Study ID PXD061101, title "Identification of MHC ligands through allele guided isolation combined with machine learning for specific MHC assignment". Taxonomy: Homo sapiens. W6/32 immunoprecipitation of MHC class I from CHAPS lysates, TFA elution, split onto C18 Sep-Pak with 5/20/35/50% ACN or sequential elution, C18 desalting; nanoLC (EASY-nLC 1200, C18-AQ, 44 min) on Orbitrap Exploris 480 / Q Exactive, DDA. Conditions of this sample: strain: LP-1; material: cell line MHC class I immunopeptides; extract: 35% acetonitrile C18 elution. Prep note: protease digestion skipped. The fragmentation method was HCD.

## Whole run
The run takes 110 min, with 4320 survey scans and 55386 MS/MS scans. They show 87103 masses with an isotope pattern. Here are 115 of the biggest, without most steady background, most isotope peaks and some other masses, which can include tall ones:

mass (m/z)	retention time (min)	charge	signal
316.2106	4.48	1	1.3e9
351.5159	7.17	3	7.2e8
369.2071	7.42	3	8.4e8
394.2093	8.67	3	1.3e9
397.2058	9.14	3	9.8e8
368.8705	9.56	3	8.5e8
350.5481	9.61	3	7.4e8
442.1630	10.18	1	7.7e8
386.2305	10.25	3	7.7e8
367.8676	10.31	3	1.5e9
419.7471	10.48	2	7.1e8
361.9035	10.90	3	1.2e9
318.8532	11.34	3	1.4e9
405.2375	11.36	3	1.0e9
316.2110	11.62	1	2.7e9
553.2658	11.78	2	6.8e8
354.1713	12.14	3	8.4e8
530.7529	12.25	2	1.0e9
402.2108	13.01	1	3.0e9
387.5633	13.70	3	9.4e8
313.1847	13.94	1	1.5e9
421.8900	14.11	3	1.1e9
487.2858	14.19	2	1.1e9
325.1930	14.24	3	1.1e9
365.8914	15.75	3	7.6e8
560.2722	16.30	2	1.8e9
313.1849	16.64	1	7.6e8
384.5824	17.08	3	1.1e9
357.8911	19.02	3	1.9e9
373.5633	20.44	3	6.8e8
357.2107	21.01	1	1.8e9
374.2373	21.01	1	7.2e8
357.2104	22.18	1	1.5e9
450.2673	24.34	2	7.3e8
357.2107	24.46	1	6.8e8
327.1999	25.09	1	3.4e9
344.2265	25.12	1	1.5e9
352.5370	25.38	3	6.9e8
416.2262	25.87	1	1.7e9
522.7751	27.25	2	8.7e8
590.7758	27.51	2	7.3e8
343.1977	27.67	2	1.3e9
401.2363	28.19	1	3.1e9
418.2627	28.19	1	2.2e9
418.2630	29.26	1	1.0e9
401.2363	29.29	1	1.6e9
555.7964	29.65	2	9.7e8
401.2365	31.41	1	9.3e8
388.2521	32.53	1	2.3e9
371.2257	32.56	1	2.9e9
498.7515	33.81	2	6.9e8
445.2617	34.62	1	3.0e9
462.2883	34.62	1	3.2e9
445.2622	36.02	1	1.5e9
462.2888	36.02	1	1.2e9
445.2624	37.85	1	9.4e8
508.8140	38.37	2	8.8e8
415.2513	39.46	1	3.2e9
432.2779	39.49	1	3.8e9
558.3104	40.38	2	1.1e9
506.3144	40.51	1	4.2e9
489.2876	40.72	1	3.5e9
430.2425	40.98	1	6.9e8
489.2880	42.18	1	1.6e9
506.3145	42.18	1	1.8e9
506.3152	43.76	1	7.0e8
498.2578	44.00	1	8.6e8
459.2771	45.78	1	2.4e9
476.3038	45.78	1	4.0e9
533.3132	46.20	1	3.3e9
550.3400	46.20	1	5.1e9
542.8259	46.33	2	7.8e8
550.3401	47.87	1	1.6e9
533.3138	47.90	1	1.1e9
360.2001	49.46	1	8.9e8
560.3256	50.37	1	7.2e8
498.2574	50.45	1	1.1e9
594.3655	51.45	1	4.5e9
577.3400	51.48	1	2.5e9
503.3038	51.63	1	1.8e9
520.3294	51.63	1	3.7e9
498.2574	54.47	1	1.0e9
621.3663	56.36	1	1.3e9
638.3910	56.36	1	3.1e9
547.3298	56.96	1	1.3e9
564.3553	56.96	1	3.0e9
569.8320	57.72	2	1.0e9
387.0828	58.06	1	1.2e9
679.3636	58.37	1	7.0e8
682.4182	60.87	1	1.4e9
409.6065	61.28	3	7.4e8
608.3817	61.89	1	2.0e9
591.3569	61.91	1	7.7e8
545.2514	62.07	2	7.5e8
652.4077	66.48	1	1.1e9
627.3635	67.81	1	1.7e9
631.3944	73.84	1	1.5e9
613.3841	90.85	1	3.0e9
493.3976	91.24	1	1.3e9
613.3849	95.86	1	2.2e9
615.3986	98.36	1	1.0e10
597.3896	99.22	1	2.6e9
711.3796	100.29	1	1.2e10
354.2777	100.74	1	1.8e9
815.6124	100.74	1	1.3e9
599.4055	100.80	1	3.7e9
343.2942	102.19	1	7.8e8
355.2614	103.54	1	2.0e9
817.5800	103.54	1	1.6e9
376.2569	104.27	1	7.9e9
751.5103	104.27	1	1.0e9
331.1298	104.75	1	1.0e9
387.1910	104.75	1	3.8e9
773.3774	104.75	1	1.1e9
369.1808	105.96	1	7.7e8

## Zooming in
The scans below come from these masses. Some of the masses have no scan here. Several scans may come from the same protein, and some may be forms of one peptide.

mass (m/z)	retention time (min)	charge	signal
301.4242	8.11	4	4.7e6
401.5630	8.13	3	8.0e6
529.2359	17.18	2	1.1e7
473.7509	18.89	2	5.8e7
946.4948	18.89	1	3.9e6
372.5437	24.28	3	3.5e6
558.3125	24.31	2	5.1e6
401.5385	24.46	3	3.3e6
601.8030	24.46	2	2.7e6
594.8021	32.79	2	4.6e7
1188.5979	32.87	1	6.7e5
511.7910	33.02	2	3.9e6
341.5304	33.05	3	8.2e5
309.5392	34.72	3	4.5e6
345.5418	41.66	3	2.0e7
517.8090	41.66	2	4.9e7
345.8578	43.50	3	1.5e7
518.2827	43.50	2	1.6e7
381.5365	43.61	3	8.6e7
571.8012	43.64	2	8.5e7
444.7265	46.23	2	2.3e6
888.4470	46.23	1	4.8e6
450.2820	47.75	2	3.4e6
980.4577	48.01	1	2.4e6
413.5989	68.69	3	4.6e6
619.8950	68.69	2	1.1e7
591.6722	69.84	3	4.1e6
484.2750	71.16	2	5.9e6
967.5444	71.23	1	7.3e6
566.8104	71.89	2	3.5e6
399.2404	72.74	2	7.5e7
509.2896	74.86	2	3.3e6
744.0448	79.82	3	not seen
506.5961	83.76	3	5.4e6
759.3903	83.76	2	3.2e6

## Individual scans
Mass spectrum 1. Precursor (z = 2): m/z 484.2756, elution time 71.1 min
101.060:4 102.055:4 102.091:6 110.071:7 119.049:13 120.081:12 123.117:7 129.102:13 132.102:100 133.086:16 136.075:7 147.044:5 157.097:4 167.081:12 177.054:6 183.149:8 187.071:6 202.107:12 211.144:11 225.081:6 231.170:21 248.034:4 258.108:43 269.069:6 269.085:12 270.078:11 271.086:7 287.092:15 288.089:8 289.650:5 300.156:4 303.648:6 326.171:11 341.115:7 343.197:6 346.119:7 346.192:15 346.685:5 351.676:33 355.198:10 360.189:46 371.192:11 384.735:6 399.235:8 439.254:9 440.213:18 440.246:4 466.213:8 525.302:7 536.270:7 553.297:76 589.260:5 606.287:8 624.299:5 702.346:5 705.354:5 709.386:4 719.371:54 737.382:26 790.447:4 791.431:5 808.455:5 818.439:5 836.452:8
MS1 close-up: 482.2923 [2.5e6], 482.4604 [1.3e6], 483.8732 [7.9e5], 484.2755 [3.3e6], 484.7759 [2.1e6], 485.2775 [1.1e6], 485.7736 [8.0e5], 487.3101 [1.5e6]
Putative peptide: LPLDNPSVL - confident, 99%
Interpreted peaks:
- y1, 132.102
- y2, 231.170
- b2, 211.144
- b4, 439.254
- b5, 553.297
- b7, 737.382
- b8, 836.452
- b5-17, 536.270
- b7-18, 719.371
- b8-18, 818.439
- a2, 183.149
- a5, 525.302
- a7, 709.386
- a8, 808.455
- PLD internal, 326.171
- PLDN internal, 440.213
- PLDNPS internal, 624.299

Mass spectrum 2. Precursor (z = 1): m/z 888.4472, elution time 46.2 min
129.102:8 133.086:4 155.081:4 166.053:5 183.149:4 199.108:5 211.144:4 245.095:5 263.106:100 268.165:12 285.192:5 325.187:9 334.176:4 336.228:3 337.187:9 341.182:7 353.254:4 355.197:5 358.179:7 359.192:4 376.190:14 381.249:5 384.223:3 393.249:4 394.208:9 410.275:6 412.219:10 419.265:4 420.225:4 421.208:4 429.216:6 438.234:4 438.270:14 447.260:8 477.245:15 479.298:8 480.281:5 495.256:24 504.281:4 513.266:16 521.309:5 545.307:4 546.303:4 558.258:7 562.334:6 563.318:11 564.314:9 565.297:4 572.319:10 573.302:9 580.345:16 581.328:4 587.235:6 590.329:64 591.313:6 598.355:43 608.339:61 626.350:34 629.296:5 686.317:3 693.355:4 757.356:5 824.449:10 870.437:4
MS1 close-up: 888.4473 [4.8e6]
Putative peptide: GPLGSTIPM[Oxidation] - confident, 99%
Interpreted peaks:
- y1, 166.053
- y2, 263.106
- y3, 376.190
- b2, 155.081
- b3, 268.165
- b4, 325.187
- b5, 412.219
- b6, 513.266
- b7, 626.350
- y2-64, 199.108
- y2-18, 245.095
- y3-18, 358.179
- b5-18, 394.208
- b6-18, 495.256
- b7-18, 608.339
- a5, 384.223
- a7, 598.355
- precursor-64, 824.449
- precursor-18, 870.437
- PL-28 internal, 183.149
- PL internal, 211.144
- PLGS internal, 355.197
- LGST internal, 359.192

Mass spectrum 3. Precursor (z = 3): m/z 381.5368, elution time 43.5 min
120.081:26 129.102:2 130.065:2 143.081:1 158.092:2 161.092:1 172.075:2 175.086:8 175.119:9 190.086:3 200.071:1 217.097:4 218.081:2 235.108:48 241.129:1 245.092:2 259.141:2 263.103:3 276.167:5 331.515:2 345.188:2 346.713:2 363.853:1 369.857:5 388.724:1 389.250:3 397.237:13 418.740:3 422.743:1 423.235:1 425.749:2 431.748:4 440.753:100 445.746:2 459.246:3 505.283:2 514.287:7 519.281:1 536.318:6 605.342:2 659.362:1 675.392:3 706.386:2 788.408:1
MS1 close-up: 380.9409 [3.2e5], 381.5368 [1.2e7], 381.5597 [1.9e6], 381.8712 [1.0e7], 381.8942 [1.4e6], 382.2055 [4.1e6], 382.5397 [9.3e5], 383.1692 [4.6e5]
Putative peptide: DFSTRFITR - confident, 99%
Interpreted peaks:
- y1, 175.119
- y2, 276.167
- y3, 389.250
- y4, 536.318
- y5(2+), 346.713
- y6(2+), 397.237
- y7(2+), 440.753
- y8(2+), 514.287
- b2, 263.103
- y1-17, 158.092
- y2-17, 259.141
- y5-17, 675.392
- y6-17(2+), 388.724
- y7-18(2+), 431.748
- y8-18(2+), 505.283
- b2-18, 245.092
- a2, 235.108
- STR internal, 345.188
- immonium F, 120.081

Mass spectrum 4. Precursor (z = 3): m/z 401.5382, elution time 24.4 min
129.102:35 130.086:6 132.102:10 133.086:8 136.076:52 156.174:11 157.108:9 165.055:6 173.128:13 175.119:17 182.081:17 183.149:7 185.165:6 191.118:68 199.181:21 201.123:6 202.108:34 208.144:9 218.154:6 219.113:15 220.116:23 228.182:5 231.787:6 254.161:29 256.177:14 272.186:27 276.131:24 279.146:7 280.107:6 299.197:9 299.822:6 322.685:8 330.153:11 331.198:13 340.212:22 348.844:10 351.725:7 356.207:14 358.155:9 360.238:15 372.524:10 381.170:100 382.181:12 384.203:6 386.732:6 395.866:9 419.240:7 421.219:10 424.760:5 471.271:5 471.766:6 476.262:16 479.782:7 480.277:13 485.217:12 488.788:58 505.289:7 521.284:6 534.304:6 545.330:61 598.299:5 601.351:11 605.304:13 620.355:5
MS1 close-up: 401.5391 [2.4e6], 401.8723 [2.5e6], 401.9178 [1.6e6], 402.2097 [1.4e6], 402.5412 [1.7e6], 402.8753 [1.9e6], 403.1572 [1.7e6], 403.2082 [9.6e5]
Putative peptide: RVYGELM[Oxidation]RY - probable, 90%
Interpreted peaks:
- y1, 182.081
- y3, 485.217
- y4, 598.299
- b2, 256.177
- b3, 419.240
- b4, 476.262
- b5, 605.304
- y3-64, 421.219
- y4-64, 534.304
- a2, 228.182
- precursor-17(3+), 395.866
- immonium Y, 136.076

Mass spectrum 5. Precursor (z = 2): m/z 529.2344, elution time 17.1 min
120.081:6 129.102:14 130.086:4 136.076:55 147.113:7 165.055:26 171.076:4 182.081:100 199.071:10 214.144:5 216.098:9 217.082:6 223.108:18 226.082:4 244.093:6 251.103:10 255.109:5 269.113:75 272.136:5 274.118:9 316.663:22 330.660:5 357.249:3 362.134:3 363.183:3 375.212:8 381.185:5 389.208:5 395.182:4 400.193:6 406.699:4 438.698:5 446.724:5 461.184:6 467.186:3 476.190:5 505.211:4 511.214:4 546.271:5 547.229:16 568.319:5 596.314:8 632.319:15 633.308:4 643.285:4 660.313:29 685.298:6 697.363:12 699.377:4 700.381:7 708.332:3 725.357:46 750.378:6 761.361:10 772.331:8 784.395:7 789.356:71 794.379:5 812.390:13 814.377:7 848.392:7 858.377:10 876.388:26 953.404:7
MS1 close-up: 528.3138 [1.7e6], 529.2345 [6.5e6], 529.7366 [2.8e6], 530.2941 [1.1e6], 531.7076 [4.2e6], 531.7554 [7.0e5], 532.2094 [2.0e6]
Putative peptide: NERM[Oxidation]LESY - confident, 99%
Interpreted peaks:
- y1, 182.081
- y2, 269.113
- y6, 814.377
- b2, 244.093
- b3, 400.193
- b4, 547.229
- b4(2+), 274.118
- b5, 660.313
- b5(2+), 330.660
- b6, 789.356
- b6(2+), 395.182
- b7, 876.388
- b7(2+), 438.698
- y2-18, 251.103
- y6-64, 750.378
- b2-18, 226.082
- b5-64, 596.314
- b5-17, 643.285
- b6-64, 725.357
- b6-17, 772.331
- b7-64, 812.390
- b7-18, 858.377
- a2, 216.098
- a5, 632.319
- a6, 761.361
- a7, 848.392
- ES-18 internal, 199.071
- ES internal, 217.082
- ERM[Oxidation]L internal, 546.271
- immonium Y, 136.076

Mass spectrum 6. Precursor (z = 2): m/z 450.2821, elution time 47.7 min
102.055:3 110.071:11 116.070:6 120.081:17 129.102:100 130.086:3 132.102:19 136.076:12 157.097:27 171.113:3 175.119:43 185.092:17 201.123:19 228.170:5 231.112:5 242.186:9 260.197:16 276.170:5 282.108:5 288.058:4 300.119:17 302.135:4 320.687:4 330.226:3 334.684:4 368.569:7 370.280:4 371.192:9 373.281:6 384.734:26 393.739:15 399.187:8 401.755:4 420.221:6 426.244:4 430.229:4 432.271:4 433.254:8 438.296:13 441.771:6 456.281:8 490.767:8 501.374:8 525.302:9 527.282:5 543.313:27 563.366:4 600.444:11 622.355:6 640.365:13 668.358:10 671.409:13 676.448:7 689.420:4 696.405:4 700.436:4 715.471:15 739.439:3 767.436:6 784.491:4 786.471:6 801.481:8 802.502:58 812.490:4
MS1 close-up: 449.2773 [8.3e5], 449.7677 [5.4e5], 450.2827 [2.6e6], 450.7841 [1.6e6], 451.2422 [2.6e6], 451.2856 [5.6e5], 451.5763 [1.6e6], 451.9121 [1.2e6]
Putative peptide: PSDVKLKL - confident, 99%
Interpreted peaks:
- y1, 132.102
- y2, 260.197
- y3, 373.281
- y4, 501.374
- y5, 600.444
- y6, 715.471
- y7, 802.502
- y7(2+), 401.755
- b2, 185.092
- b3, 300.119
- b4, 399.187
- b5, 527.282
- b6, 640.365
- b6(2+), 320.687
- b7(2+), 384.734
- y2-18, 242.186
- y7-18, 784.491
- b3-18, 282.108
- b6-18, 622.355
- a2, 157.097
- a4, 371.192
- precursor-17(2+), 441.771
- SDV internal, 302.135
- KLK internal, 370.280
- SDVK internal, 430.229
- DVKL internal, 456.281

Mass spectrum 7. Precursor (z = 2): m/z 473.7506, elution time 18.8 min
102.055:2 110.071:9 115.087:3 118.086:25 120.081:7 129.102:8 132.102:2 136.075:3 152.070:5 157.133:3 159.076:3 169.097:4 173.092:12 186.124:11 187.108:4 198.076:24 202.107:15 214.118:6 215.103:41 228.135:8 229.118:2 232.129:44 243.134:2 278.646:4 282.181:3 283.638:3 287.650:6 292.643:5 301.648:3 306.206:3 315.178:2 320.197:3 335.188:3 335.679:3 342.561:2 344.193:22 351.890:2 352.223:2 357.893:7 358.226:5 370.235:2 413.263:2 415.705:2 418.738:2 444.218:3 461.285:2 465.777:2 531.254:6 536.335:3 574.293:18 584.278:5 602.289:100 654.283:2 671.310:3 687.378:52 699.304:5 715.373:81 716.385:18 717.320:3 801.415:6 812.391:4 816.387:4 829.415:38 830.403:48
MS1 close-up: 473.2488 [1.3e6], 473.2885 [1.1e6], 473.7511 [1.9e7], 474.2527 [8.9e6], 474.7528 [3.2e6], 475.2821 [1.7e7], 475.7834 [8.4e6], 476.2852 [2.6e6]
Putative peptide: GTRESAINV - confident, 98%
Interpreted peaks:
- y1, 118.086
- y2, 232.129
- b2, 159.076
- b3, 315.178
- b4, 444.218
- b5, 531.254
- b6, 602.289
- b6(2+), 301.648
- b7, 715.373
- b8, 829.415
- y2-18, 214.118
- y2-17, 215.103
- b6-18, 584.278
- b6-18(2+), 292.643
- b8-17, 812.391
- a6, 574.293
- a7, 687.378
- a8, 801.415
- IN internal, 228.135
- immonium E, 102.055

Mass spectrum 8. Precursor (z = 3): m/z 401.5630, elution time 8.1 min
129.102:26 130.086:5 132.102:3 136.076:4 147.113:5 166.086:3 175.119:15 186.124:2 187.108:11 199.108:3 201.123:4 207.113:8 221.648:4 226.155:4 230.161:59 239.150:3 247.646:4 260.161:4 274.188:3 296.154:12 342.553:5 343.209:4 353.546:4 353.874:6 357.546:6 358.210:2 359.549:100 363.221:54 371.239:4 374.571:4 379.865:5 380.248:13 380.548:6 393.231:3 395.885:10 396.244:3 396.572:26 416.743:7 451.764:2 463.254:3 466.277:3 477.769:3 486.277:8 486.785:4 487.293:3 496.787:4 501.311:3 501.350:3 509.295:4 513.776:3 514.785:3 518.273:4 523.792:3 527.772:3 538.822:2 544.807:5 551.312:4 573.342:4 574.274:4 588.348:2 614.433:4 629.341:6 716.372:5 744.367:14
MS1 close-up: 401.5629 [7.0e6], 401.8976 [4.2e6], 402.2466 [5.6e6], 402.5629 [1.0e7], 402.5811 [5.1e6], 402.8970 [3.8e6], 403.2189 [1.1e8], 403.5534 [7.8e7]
Putative peptide: DVRFPEKRR - confident, 98%
Interpreted peaks:
- y1, 175.119
- y3(2+), 230.161
- y5(2+), 343.209
- y6(2+), 416.743
- y8(3+), 363.221
- b4, 518.273
- b6, 744.367
- b8(2+), 514.785
- y3-17(2+), 221.648
- y7-17(2+), 486.277
- a2, 187.108
- a6, 716.372
- precursor-17(3+), 395.885

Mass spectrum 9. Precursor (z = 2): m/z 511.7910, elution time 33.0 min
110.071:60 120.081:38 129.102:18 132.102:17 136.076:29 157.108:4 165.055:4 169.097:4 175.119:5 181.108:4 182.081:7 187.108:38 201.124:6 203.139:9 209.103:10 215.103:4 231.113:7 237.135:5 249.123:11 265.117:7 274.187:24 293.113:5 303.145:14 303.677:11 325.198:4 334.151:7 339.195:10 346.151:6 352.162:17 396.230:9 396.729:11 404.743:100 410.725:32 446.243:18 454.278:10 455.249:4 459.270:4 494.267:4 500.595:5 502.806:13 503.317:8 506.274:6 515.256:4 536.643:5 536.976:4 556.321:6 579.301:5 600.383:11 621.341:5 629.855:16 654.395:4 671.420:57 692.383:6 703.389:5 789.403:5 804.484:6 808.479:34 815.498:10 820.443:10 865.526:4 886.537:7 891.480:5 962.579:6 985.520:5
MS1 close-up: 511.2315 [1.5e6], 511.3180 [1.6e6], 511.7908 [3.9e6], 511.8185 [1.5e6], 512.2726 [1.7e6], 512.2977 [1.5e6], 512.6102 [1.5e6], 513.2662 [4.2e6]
Putative peptide: DVHARLQAL - confident, 99%
Interpreted peaks:
- y1, 132.102
- y2, 203.139
- y5, 600.383
- y6, 671.420
- y7, 808.479
- y7(2+), 404.743
- y8(2+), 454.278
- b2, 215.103
- b3, 352.162
- b5, 579.301
- b6, 692.383
- b7, 820.443
- b7(2+), 410.725
- b8, 891.480
- b8(2+), 446.243
- y6-17, 654.395
- y7-17(2+), 396.230
- b3-18, 334.151
- a2, 187.108
- HA-28 internal, 181.108
- HA internal, 209.103
- VH internal, 237.135
- immonium H, 110.071

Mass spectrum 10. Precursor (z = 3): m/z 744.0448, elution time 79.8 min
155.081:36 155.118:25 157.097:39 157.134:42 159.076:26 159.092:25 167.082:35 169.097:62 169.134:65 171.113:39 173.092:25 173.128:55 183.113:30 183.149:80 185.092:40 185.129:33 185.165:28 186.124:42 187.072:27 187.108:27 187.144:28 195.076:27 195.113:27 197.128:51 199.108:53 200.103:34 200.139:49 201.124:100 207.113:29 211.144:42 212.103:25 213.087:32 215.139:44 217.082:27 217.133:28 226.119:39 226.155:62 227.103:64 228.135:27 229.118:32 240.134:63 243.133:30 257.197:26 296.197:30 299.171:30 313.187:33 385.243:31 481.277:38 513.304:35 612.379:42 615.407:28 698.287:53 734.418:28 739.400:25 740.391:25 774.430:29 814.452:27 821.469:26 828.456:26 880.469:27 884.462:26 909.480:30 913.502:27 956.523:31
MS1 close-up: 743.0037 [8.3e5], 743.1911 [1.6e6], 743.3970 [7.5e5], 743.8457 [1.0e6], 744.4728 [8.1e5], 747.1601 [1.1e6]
Putative peptide: no reliable match

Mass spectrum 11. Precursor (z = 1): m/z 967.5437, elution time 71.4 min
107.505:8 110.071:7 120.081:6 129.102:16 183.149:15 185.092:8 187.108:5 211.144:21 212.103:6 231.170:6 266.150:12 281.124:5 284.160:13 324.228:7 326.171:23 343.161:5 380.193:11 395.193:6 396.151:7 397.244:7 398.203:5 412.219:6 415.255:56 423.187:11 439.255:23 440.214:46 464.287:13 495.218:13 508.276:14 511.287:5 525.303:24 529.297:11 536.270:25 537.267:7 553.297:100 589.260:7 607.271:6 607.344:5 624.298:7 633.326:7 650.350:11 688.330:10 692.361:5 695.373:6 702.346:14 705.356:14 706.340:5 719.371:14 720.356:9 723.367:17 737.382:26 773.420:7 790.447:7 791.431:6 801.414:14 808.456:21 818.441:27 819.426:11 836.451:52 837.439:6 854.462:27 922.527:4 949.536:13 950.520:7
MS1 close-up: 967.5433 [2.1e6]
The same neutral mass as scan 1, in a different charge state and at about the same time. Shared peaks include scan 1's b2, b4, b5, b7, b8 and y2.
Putative peptide: LPLDNPSVL - confident, 99%
Interpreted peaks:
- y2, 231.170
- y4, 415.255
- y5, 529.297
- y8, 854.462
- b2, 211.144
- b3, 324.228
- b4, 439.255
- b5, 553.297
- b6, 650.350
- b7, 737.382
- b8, 836.451
- y4-18, 397.244
- y5-18, 511.287
- y8-17, 837.439
- b5-17, 536.270
- b6-17, 633.326
- b7-18, 719.371
- b7-17, 720.356
- b8-18, 818.441
- b8-17, 819.426
- a2, 183.149
- a5, 525.303
- a8, 808.456
- precursor-18, 949.536
- precursor-17, 950.520
- PS internal, 185.092
- SV internal, 187.108
- NP internal, 212.103
- PSV-18 internal, 266.150
- PSV internal, 284.160
- PLD internal, 326.171
- LDN internal, 343.161
- NPSV internal, 398.203
- PLDN internal, 440.214
- PLDNP internal, 537.267
- PLDNPS internal, 624.298

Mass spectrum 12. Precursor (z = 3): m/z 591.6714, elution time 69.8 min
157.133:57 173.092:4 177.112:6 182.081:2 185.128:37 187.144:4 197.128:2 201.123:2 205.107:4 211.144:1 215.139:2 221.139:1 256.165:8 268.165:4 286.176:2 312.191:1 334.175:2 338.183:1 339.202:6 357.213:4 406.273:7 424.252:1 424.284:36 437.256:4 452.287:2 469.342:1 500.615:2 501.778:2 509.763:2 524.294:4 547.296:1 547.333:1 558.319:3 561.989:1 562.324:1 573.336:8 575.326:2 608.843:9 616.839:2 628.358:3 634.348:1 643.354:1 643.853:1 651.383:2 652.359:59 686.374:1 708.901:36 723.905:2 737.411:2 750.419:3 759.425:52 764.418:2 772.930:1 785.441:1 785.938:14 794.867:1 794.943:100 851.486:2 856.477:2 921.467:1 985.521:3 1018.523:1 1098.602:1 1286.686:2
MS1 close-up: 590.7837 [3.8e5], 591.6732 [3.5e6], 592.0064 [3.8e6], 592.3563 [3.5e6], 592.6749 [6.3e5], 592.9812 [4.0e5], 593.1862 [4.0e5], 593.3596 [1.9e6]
Putative peptide: ALATISTLEAVRGRPFA - confident, 99%
Interpreted peaks:
- y3, 334.175
- y5, 547.296
- y8(2+), 437.256
- y9(2+), 501.778
- y10(2+), 558.319
- y11(2+), 608.843
- y12(2+), 652.359
- y13(2+), 708.901
- y14(2+), 759.425
- y15(2+), 794.943
- y16(2+), 851.486
- b2, 185.128
- b3, 256.165
- b4, 357.213
- y6-17, 686.374
- y7-17, 785.441
- y8-17, 856.477
- y9-17, 985.521
- y10-17, 1098.602
- y12-17, 1286.686
- y12-18(2+), 643.354
- y14-18(2+), 750.419
- y15-18(2+), 785.938
- b4-18, 339.202
- b5-18, 452.287
- a2, 157.133
- AT internal, 173.092
- TI-28 internal, 187.144
- TI-18 internal, 197.128
- IS internal, 201.123
- TI internal, 215.139
- LAT-18 internal, 268.165
- LAT internal, 286.176
- y12-18(2+)+i, 643.853

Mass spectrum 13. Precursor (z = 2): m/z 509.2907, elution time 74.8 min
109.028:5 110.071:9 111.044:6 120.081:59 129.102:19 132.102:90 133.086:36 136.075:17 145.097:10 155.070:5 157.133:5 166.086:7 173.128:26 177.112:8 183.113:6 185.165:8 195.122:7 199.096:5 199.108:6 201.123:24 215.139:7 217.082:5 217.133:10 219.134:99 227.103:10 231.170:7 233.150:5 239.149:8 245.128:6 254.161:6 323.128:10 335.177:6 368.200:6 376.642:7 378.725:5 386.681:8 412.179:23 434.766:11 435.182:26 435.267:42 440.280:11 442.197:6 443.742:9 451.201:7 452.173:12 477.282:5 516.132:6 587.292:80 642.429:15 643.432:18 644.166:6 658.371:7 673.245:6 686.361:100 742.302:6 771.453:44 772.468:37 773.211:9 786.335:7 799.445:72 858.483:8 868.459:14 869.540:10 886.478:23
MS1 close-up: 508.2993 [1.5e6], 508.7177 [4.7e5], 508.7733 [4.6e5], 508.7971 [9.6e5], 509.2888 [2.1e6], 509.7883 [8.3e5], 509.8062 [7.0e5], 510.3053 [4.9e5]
Putative peptide: RPFADVLSL - confident, 99%
Interpreted peaks:
- y1, 132.102
- y2, 219.134
- b2, 254.161
- b5, 587.292
- b6, 686.361
- b7, 799.445
- b8, 886.478
- b8(2+), 443.742
- y2-18, 201.123
- b8-18, 868.459
- a6, 658.371
- a7, 771.453
- a8, 858.483
- PF-28 internal, 217.133
- PF internal, 245.128
- immonium F, 120.081

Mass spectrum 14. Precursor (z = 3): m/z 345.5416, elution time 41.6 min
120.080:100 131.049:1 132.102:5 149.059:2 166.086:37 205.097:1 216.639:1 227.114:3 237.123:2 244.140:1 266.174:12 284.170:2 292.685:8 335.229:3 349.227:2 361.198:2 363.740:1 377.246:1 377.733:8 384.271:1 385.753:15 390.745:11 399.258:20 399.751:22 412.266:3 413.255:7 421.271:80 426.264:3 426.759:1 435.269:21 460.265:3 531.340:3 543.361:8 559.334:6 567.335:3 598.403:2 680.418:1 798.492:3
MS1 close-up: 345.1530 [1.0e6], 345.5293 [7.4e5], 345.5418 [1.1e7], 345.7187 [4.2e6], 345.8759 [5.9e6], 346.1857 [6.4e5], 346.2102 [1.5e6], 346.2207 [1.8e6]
Putative peptide: SRALRLTAF - confident, 99%
Interpreted peaks:
- y1, 166.086
- y2, 237.123
- b2, 244.140
- b5(2+), 292.685
- b6(2+), 349.227
- b7, 798.492
- b7(2+), 399.751
- b8(2+), 435.269
- b2-17, 227.114
- b5-17, 567.335
- b5-17(2+), 284.170
- b6-17, 680.418
- b7-18(2+), 390.745
- b8-18(2+), 426.264
- b8-17(2+), 426.759
- immonium F, 120.080

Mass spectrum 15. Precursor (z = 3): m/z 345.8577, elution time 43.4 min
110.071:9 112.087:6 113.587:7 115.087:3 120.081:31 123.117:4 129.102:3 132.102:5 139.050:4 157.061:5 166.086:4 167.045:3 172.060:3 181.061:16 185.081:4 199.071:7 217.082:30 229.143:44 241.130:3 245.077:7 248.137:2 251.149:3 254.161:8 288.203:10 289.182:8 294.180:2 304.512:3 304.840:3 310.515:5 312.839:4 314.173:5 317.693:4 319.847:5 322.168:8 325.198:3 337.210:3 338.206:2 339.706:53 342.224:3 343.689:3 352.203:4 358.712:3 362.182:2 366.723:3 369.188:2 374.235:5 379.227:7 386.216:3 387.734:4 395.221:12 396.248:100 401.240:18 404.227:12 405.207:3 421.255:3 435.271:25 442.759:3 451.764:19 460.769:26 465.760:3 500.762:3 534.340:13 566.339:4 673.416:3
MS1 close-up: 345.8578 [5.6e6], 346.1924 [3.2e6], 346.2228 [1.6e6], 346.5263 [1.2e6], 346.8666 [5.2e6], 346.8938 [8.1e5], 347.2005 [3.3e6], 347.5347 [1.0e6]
Putative peptide: DETRVFRL - confident, 99%
Interpreted peaks:
- y1, 132.102
- y2, 288.203
- y3, 435.271
- y4, 534.340
- y6(2+), 396.248
- y7(2+), 460.769
- b2, 245.077
- y5-17, 673.416
- y5-17(2+), 337.210
- y6-17(2+), 387.734
- y7-18(2+), 451.764
- a2, 217.082
- immonium R-17, 112.087
- immonium F, 120.081

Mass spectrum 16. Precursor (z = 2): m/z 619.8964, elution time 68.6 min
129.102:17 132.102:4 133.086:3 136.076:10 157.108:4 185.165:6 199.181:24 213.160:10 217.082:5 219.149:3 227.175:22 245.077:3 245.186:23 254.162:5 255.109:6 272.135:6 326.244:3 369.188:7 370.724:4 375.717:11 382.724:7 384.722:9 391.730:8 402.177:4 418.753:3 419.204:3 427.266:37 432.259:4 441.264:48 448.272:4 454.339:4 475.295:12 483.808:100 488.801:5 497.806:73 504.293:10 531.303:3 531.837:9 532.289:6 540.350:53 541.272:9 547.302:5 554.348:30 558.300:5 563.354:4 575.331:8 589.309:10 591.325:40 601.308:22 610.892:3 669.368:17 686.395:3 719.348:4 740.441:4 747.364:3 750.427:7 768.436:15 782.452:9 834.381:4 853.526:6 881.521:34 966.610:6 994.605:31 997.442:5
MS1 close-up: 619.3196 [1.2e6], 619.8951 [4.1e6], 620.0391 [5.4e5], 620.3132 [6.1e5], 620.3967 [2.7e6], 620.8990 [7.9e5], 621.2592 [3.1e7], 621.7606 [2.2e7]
Putative peptide: RPDATKVLIII - confident, 99%
Interpreted peaks:
- y1, 132.102
- y2, 245.186
- b2, 254.162
- b3, 369.188
- b5, 541.272
- b6, 669.368
- b7, 768.436
- b7(2+), 384.722
- b8, 881.521
- b8(2+), 441.264
- b9, 994.605
- b9(2+), 497.806
- b10(2+), 554.348
- y2-18, 227.175
- b7-18, 750.427
- b7-18(2+), 375.717
- b8-18(2+), 432.259
- b9-18(2+), 488.801
- a7, 740.441
- a8, 853.526
- a9, 966.610
- precursor-18(2+), 610.892
- VLI internal, 326.244
- KVLI internal, 454.339

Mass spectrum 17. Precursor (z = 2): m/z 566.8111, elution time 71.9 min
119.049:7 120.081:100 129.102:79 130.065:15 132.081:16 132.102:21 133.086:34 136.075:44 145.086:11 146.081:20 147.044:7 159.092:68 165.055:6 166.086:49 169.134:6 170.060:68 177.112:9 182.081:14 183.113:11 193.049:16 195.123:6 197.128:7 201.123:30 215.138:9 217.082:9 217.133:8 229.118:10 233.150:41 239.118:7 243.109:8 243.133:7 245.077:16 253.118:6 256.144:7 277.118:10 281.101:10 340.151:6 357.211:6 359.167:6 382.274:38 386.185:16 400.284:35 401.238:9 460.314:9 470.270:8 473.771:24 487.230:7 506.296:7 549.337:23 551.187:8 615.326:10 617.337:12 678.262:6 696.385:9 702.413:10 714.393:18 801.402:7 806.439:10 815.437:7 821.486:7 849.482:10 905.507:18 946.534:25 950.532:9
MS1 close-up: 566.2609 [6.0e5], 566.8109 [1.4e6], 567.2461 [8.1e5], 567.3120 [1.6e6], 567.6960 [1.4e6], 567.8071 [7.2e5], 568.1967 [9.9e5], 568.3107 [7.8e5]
Putative peptide: WPFNQKVTL - confident, 99%
Interpreted peaks:
- y1, 132.102
- y2, 233.150
- y4, 460.314
- y6, 702.413
- y7, 849.482
- y8, 946.534
- y8(2+), 473.771
- b6, 801.402
- y2-18, 215.138
- a2, 256.144
- NQKV internal, 470.270
- PFNQ internal, 487.230
- PFNQK internal, 615.326
- PFNQKV internal, 714.393
- immonium F, 120.081
- immonium W, 159.092

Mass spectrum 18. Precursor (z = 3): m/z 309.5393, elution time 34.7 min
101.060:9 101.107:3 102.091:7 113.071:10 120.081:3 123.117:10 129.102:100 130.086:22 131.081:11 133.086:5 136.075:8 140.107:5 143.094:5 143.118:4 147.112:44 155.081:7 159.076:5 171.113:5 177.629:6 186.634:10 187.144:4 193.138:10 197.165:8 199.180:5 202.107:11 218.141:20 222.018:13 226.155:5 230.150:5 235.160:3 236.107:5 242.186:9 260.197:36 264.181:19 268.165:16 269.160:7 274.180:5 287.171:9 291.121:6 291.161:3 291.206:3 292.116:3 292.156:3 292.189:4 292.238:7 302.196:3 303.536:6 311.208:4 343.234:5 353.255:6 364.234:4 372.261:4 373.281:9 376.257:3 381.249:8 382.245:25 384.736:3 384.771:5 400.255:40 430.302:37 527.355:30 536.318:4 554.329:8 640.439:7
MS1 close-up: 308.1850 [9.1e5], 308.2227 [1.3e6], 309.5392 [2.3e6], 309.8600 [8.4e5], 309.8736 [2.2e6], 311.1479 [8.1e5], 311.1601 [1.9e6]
Putative peptide: GTKLPGLLK - confident, 99%
Interpreted peaks:
- y1, 147.112
- y2, 260.197
- y3, 373.281
- y3(2+), 187.144
- y4, 430.302
- y5, 527.355
- y5(2+), 264.181
- y6, 640.439
- y7(2+), 384.771
- b2, 159.076
- b3, 287.171
- b4, 400.255
- b6, 554.329
- y1-18, 129.102
- y1-17, 130.086
- y2-18, 242.186
- y7-17(2+), 376.257
- b3-18, 269.160
- b4-18, 382.245
- b6-18, 536.318
- a2, 131.081
- a4, 372.261
- precursor-18(3+), 303.536
- GL-28 internal, 143.118
- PG internal, 155.081
- GL internal, 171.113
- TK internal, 230.150
- LPG internal, 268.165
- TKL internal, 343.234
- LPGL internal, 381.249
- immonium K, 101.107

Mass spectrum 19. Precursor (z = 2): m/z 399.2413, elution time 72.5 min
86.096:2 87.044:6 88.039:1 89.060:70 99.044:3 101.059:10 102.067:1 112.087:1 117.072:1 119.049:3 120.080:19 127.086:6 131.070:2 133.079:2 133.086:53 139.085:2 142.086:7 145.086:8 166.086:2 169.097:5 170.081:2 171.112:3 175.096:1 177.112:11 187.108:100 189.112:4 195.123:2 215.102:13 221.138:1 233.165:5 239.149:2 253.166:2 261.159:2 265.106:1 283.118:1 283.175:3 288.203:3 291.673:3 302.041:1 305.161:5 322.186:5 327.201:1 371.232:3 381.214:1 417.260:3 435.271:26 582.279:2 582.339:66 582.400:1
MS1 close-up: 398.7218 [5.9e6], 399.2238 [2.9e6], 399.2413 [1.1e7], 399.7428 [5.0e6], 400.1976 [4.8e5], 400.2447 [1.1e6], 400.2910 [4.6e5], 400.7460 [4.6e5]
Putative peptide: unassigned

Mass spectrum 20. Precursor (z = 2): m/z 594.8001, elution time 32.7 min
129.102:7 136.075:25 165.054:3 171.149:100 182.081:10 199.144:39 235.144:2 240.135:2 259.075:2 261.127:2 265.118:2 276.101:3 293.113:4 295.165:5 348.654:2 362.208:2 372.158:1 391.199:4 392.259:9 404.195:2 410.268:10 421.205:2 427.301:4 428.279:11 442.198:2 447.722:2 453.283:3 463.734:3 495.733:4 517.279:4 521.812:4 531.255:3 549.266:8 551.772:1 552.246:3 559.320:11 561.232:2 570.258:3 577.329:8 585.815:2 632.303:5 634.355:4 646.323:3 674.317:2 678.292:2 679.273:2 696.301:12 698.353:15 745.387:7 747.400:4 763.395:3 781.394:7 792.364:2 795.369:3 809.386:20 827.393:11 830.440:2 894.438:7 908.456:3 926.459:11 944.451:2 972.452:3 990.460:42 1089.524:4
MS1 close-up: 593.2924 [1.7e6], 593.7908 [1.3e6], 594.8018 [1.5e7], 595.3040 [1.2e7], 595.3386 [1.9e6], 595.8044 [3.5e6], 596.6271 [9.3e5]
Putative peptide: VVYEKQM[Oxidation]LY - confident, 99%
Interpreted peaks:
- y1, 182.081
- y2, 295.165
- y3, 442.198
- y4, 570.258
- y5, 698.353
- y6, 827.393
- y7, 990.460
- y7(2+), 495.733
- y8, 1089.524
- b2, 199.144
- b3, 362.208
- b6, 747.400
- b7, 894.438
- b7(2+), 447.722
- y4-18, 552.246
- y5-64, 634.355
- y6-64, 763.395
- y6-18, 809.386
- y7-64, 926.459
- y7-18, 972.452
- y7-64(2+), 463.734
- b7-64, 830.440
- a2, 171.149
- M[Oxidation]L internal, 261.127
- YE-28 internal, 265.118
- QM[Oxidation] internal, 276.101
- YE internal, 293.113
- KQM[Oxidation] internal, 404.195
- YEK internal, 421.205
- KQM[Oxidation]L internal, 517.279
- YEKQ internal, 549.266
- immonium Y, 136.075

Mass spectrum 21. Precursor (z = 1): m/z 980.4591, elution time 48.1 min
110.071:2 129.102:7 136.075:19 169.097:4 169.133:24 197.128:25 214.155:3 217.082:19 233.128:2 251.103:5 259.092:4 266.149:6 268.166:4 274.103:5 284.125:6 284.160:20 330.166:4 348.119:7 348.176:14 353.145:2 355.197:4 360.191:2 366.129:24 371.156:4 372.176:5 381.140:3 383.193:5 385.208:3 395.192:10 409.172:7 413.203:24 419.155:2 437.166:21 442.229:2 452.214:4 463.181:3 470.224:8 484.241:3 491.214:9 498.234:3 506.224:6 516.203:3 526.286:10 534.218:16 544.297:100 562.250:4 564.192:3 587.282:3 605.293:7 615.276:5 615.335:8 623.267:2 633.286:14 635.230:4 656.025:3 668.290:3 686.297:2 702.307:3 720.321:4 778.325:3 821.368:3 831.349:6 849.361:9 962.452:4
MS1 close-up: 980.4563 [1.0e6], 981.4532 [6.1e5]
Putative peptide: YSDAPVSEL - confident, 99%
Interpreted peaks:
- y3, 348.176
- y5, 544.297
- y6, 615.335
- b2, 251.103
- b3, 366.129
- b4, 437.166
- b5, 534.218
- b6, 633.286
- b7, 720.321
- b8, 849.361
- y3-18, 330.166
- y5-18, 526.286
- b4-18, 419.155
- b5-18, 516.203
- b6-18, 615.276
- b7-18, 702.307
- b8-18, 831.349
- a4, 409.172
- a5, 506.224
- a6, 605.293
- a8, 821.368
- precursor-18, 962.452
- AP internal, 169.097
- PV-28 internal, 169.133
- PV internal, 197.128
- SE internal, 217.082
- PVS-18 internal, 266.149
- APV internal, 268.166
- SDA internal, 274.103
- DAP internal, 284.125
- PVS internal, 284.160
- APVS internal, 355.197
- SDAP internal, 371.156
- DAPV internal, 383.193
- PVSE internal, 413.203
- immonium Y, 136.075

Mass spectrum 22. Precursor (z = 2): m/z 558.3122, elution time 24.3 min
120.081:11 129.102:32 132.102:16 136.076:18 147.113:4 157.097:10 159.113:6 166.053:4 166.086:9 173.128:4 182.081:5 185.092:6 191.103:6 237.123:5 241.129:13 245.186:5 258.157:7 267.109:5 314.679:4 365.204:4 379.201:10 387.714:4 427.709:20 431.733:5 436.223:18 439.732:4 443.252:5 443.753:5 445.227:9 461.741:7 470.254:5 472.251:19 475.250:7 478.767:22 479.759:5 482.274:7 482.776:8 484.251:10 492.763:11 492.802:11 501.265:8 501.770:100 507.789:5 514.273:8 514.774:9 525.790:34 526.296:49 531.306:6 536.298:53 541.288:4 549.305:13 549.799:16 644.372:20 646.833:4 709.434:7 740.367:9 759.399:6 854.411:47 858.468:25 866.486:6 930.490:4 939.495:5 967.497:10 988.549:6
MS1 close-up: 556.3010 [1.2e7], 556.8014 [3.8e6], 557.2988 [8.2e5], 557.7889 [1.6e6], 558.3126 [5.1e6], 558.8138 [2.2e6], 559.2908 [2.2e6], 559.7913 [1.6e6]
Putative peptide: TRVDRENIL - confident, 99%
Interpreted peaks:
- y1, 132.102
- y2, 245.186
- y5, 644.372
- y6, 759.399
- y7, 858.468
- y8(2+), 507.789
- b2, 258.157
- b4, 472.251
- b5(2+), 314.679
- b6(2+), 379.201
- b7(2+), 436.223
- b8(2+), 492.763
- b2-17, 241.129
- b6-17, 740.367
- b7-17, 854.411
- b7-17(2+), 427.709
- b8-17, 967.497
- b8-17(2+), 484.251
- precursor-18(2+), 549.305
- precursor-17(2+), 549.799

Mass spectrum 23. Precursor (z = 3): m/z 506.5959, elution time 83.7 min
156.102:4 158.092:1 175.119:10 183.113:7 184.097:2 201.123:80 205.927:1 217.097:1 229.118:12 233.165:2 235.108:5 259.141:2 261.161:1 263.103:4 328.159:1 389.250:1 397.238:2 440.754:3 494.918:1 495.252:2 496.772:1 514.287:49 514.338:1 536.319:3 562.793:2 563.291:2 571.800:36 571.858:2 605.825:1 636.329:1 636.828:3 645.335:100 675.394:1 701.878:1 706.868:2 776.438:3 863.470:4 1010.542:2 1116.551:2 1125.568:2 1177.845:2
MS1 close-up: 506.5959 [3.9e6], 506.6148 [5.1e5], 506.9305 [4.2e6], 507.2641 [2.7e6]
Relative to scan 3, the neutral mass is about 375.18 Da heavier. Recurring here: that scan's y1, y3, y4, y6(2+), y7(2+) and y8(2+).
Putative peptide: DLFDFSTRFITR - confident, 99%
Interpreted peaks:
- y1, 175.119
- y3, 389.250
- y4, 536.319
- y6(2+), 397.238
- y7(2+), 440.754
- y8(2+), 514.287
- y9(2+), 571.800
- y10(2+), 645.335
- y11(2+), 701.878
- b2, 229.118
- y1-17, 158.092
- y2-17, 259.141
- y5-17, 675.394
- y6-17, 776.438
- y7-17, 863.470
- y8-17, 1010.542
- y9-17, 1125.568
- y9-18(2+), 562.793
- y9-17(2+), 563.291
- y10-18(2+), 636.329
- y10-17(2+), 636.828
- a2, 201.123
- FS-18 internal, 217.097
- LF-28 internal, 233.165
- FS internal, 235.108
- LF internal, 261.161
- FD internal, 263.103

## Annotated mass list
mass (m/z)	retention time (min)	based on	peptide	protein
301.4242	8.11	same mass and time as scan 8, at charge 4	DVRFPEKRR	MOV10
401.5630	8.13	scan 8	DVRFPEKRR	MOV10
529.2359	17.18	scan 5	NERM[Oxidation]LESY	CARM1
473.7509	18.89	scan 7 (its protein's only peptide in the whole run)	GTRESAINV	STOML2 (rests on one peptide)
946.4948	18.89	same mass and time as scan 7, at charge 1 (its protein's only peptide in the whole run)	GTRESAINV	STOML2 (rests on one peptide)
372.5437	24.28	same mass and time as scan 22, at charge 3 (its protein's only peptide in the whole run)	TRVDRENIL	C7orf25 (rests on one peptide)
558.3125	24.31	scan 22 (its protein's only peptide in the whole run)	TRVDRENIL	C7orf25 (rests on one peptide)
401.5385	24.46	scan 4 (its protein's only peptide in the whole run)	RVYGELM[Oxidation]RY	FNBP1L (rests on one peptide)
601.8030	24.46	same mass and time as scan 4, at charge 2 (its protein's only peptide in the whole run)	RVYGELM[Oxidation]RY	FNBP1L (rests on one peptide)
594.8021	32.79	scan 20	VVYEKQM[Oxidation]LY	ITGAL
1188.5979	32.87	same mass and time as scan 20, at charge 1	VVYEKQM[Oxidation]LY	ITGAL
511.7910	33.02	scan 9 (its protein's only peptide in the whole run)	DVHARLQAL	NTRK1 (rests on one peptide)
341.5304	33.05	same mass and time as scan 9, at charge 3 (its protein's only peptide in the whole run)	DVHARLQAL	NTRK1 (rests on one peptide)
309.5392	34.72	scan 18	GTKLPGLLK	ABCF3
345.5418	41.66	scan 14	SRALRLTAF	ITGAL
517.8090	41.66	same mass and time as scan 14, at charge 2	SRALRLTAF	ITGAL
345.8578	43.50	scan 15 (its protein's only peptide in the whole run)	DETRVFRL	MAP4K5 (rests on one peptide)
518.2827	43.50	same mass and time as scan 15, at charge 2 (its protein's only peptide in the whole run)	DETRVFRL	MAP4K5 (rests on one peptide)
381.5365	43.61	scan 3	DFSTRFITR	WDR18
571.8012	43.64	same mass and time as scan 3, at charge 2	DFSTRFITR	WDR18
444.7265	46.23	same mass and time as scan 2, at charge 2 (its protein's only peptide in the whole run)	GPLGSTIPM[Oxidation]	DAZAP2 (rests on one peptide)
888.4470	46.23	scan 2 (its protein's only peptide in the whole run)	GPLGSTIPM[Oxidation]	DAZAP2 (rests on one peptide)
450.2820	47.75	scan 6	PSDVKLKL	MOV10
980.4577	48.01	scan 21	YSDAPVSEL	MARCHF6
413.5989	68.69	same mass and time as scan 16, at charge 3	RPDATKVLIII	ITGAL
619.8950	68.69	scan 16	RPDATKVLIII	ITGAL
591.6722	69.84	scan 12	ALATISTLEAVRGRPFA	CREG1
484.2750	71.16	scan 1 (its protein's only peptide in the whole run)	LPLDNPSVL	SMG5 (rests on one peptide)
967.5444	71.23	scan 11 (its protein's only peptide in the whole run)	LPLDNPSVL	SMG5 (rests on one peptide)
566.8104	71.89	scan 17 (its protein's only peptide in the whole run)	WPFNQKVTL	TRAF2 (rests on one peptide)
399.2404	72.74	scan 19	unassigned	-
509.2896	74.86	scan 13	RPFADVLSL	CREG1
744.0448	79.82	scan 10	unassigned	-
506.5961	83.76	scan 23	DLFDFSTRFITR	WDR18
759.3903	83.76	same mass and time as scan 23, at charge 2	DLFDFSTRFITR	WDR18

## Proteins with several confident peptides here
- Scans 3 and 23: 2 peptides of WD repeat-containing protein 18 (WDR18, Q9BV38). These scans cover residues 418-429 of its 432 residues.
- Scans 6 and 8: 2 peptides of Helicase MOV-10 (MOV10, Q9HCE1). These scans cover residues 84-92 and 485-492 of its 1003 residues.
- Scans 12 and 13: 2 peptides of Protein CREG1 (CREG1, O75629). These scans cover residues 70-91 of its 220 residues.
- Scans 14, 16 and 20: 3 peptides of Integrin alpha-L (ITGAL, P20701). These scans cover residues 252-262, 790-798 and 1083-1091 of its 1170 residues.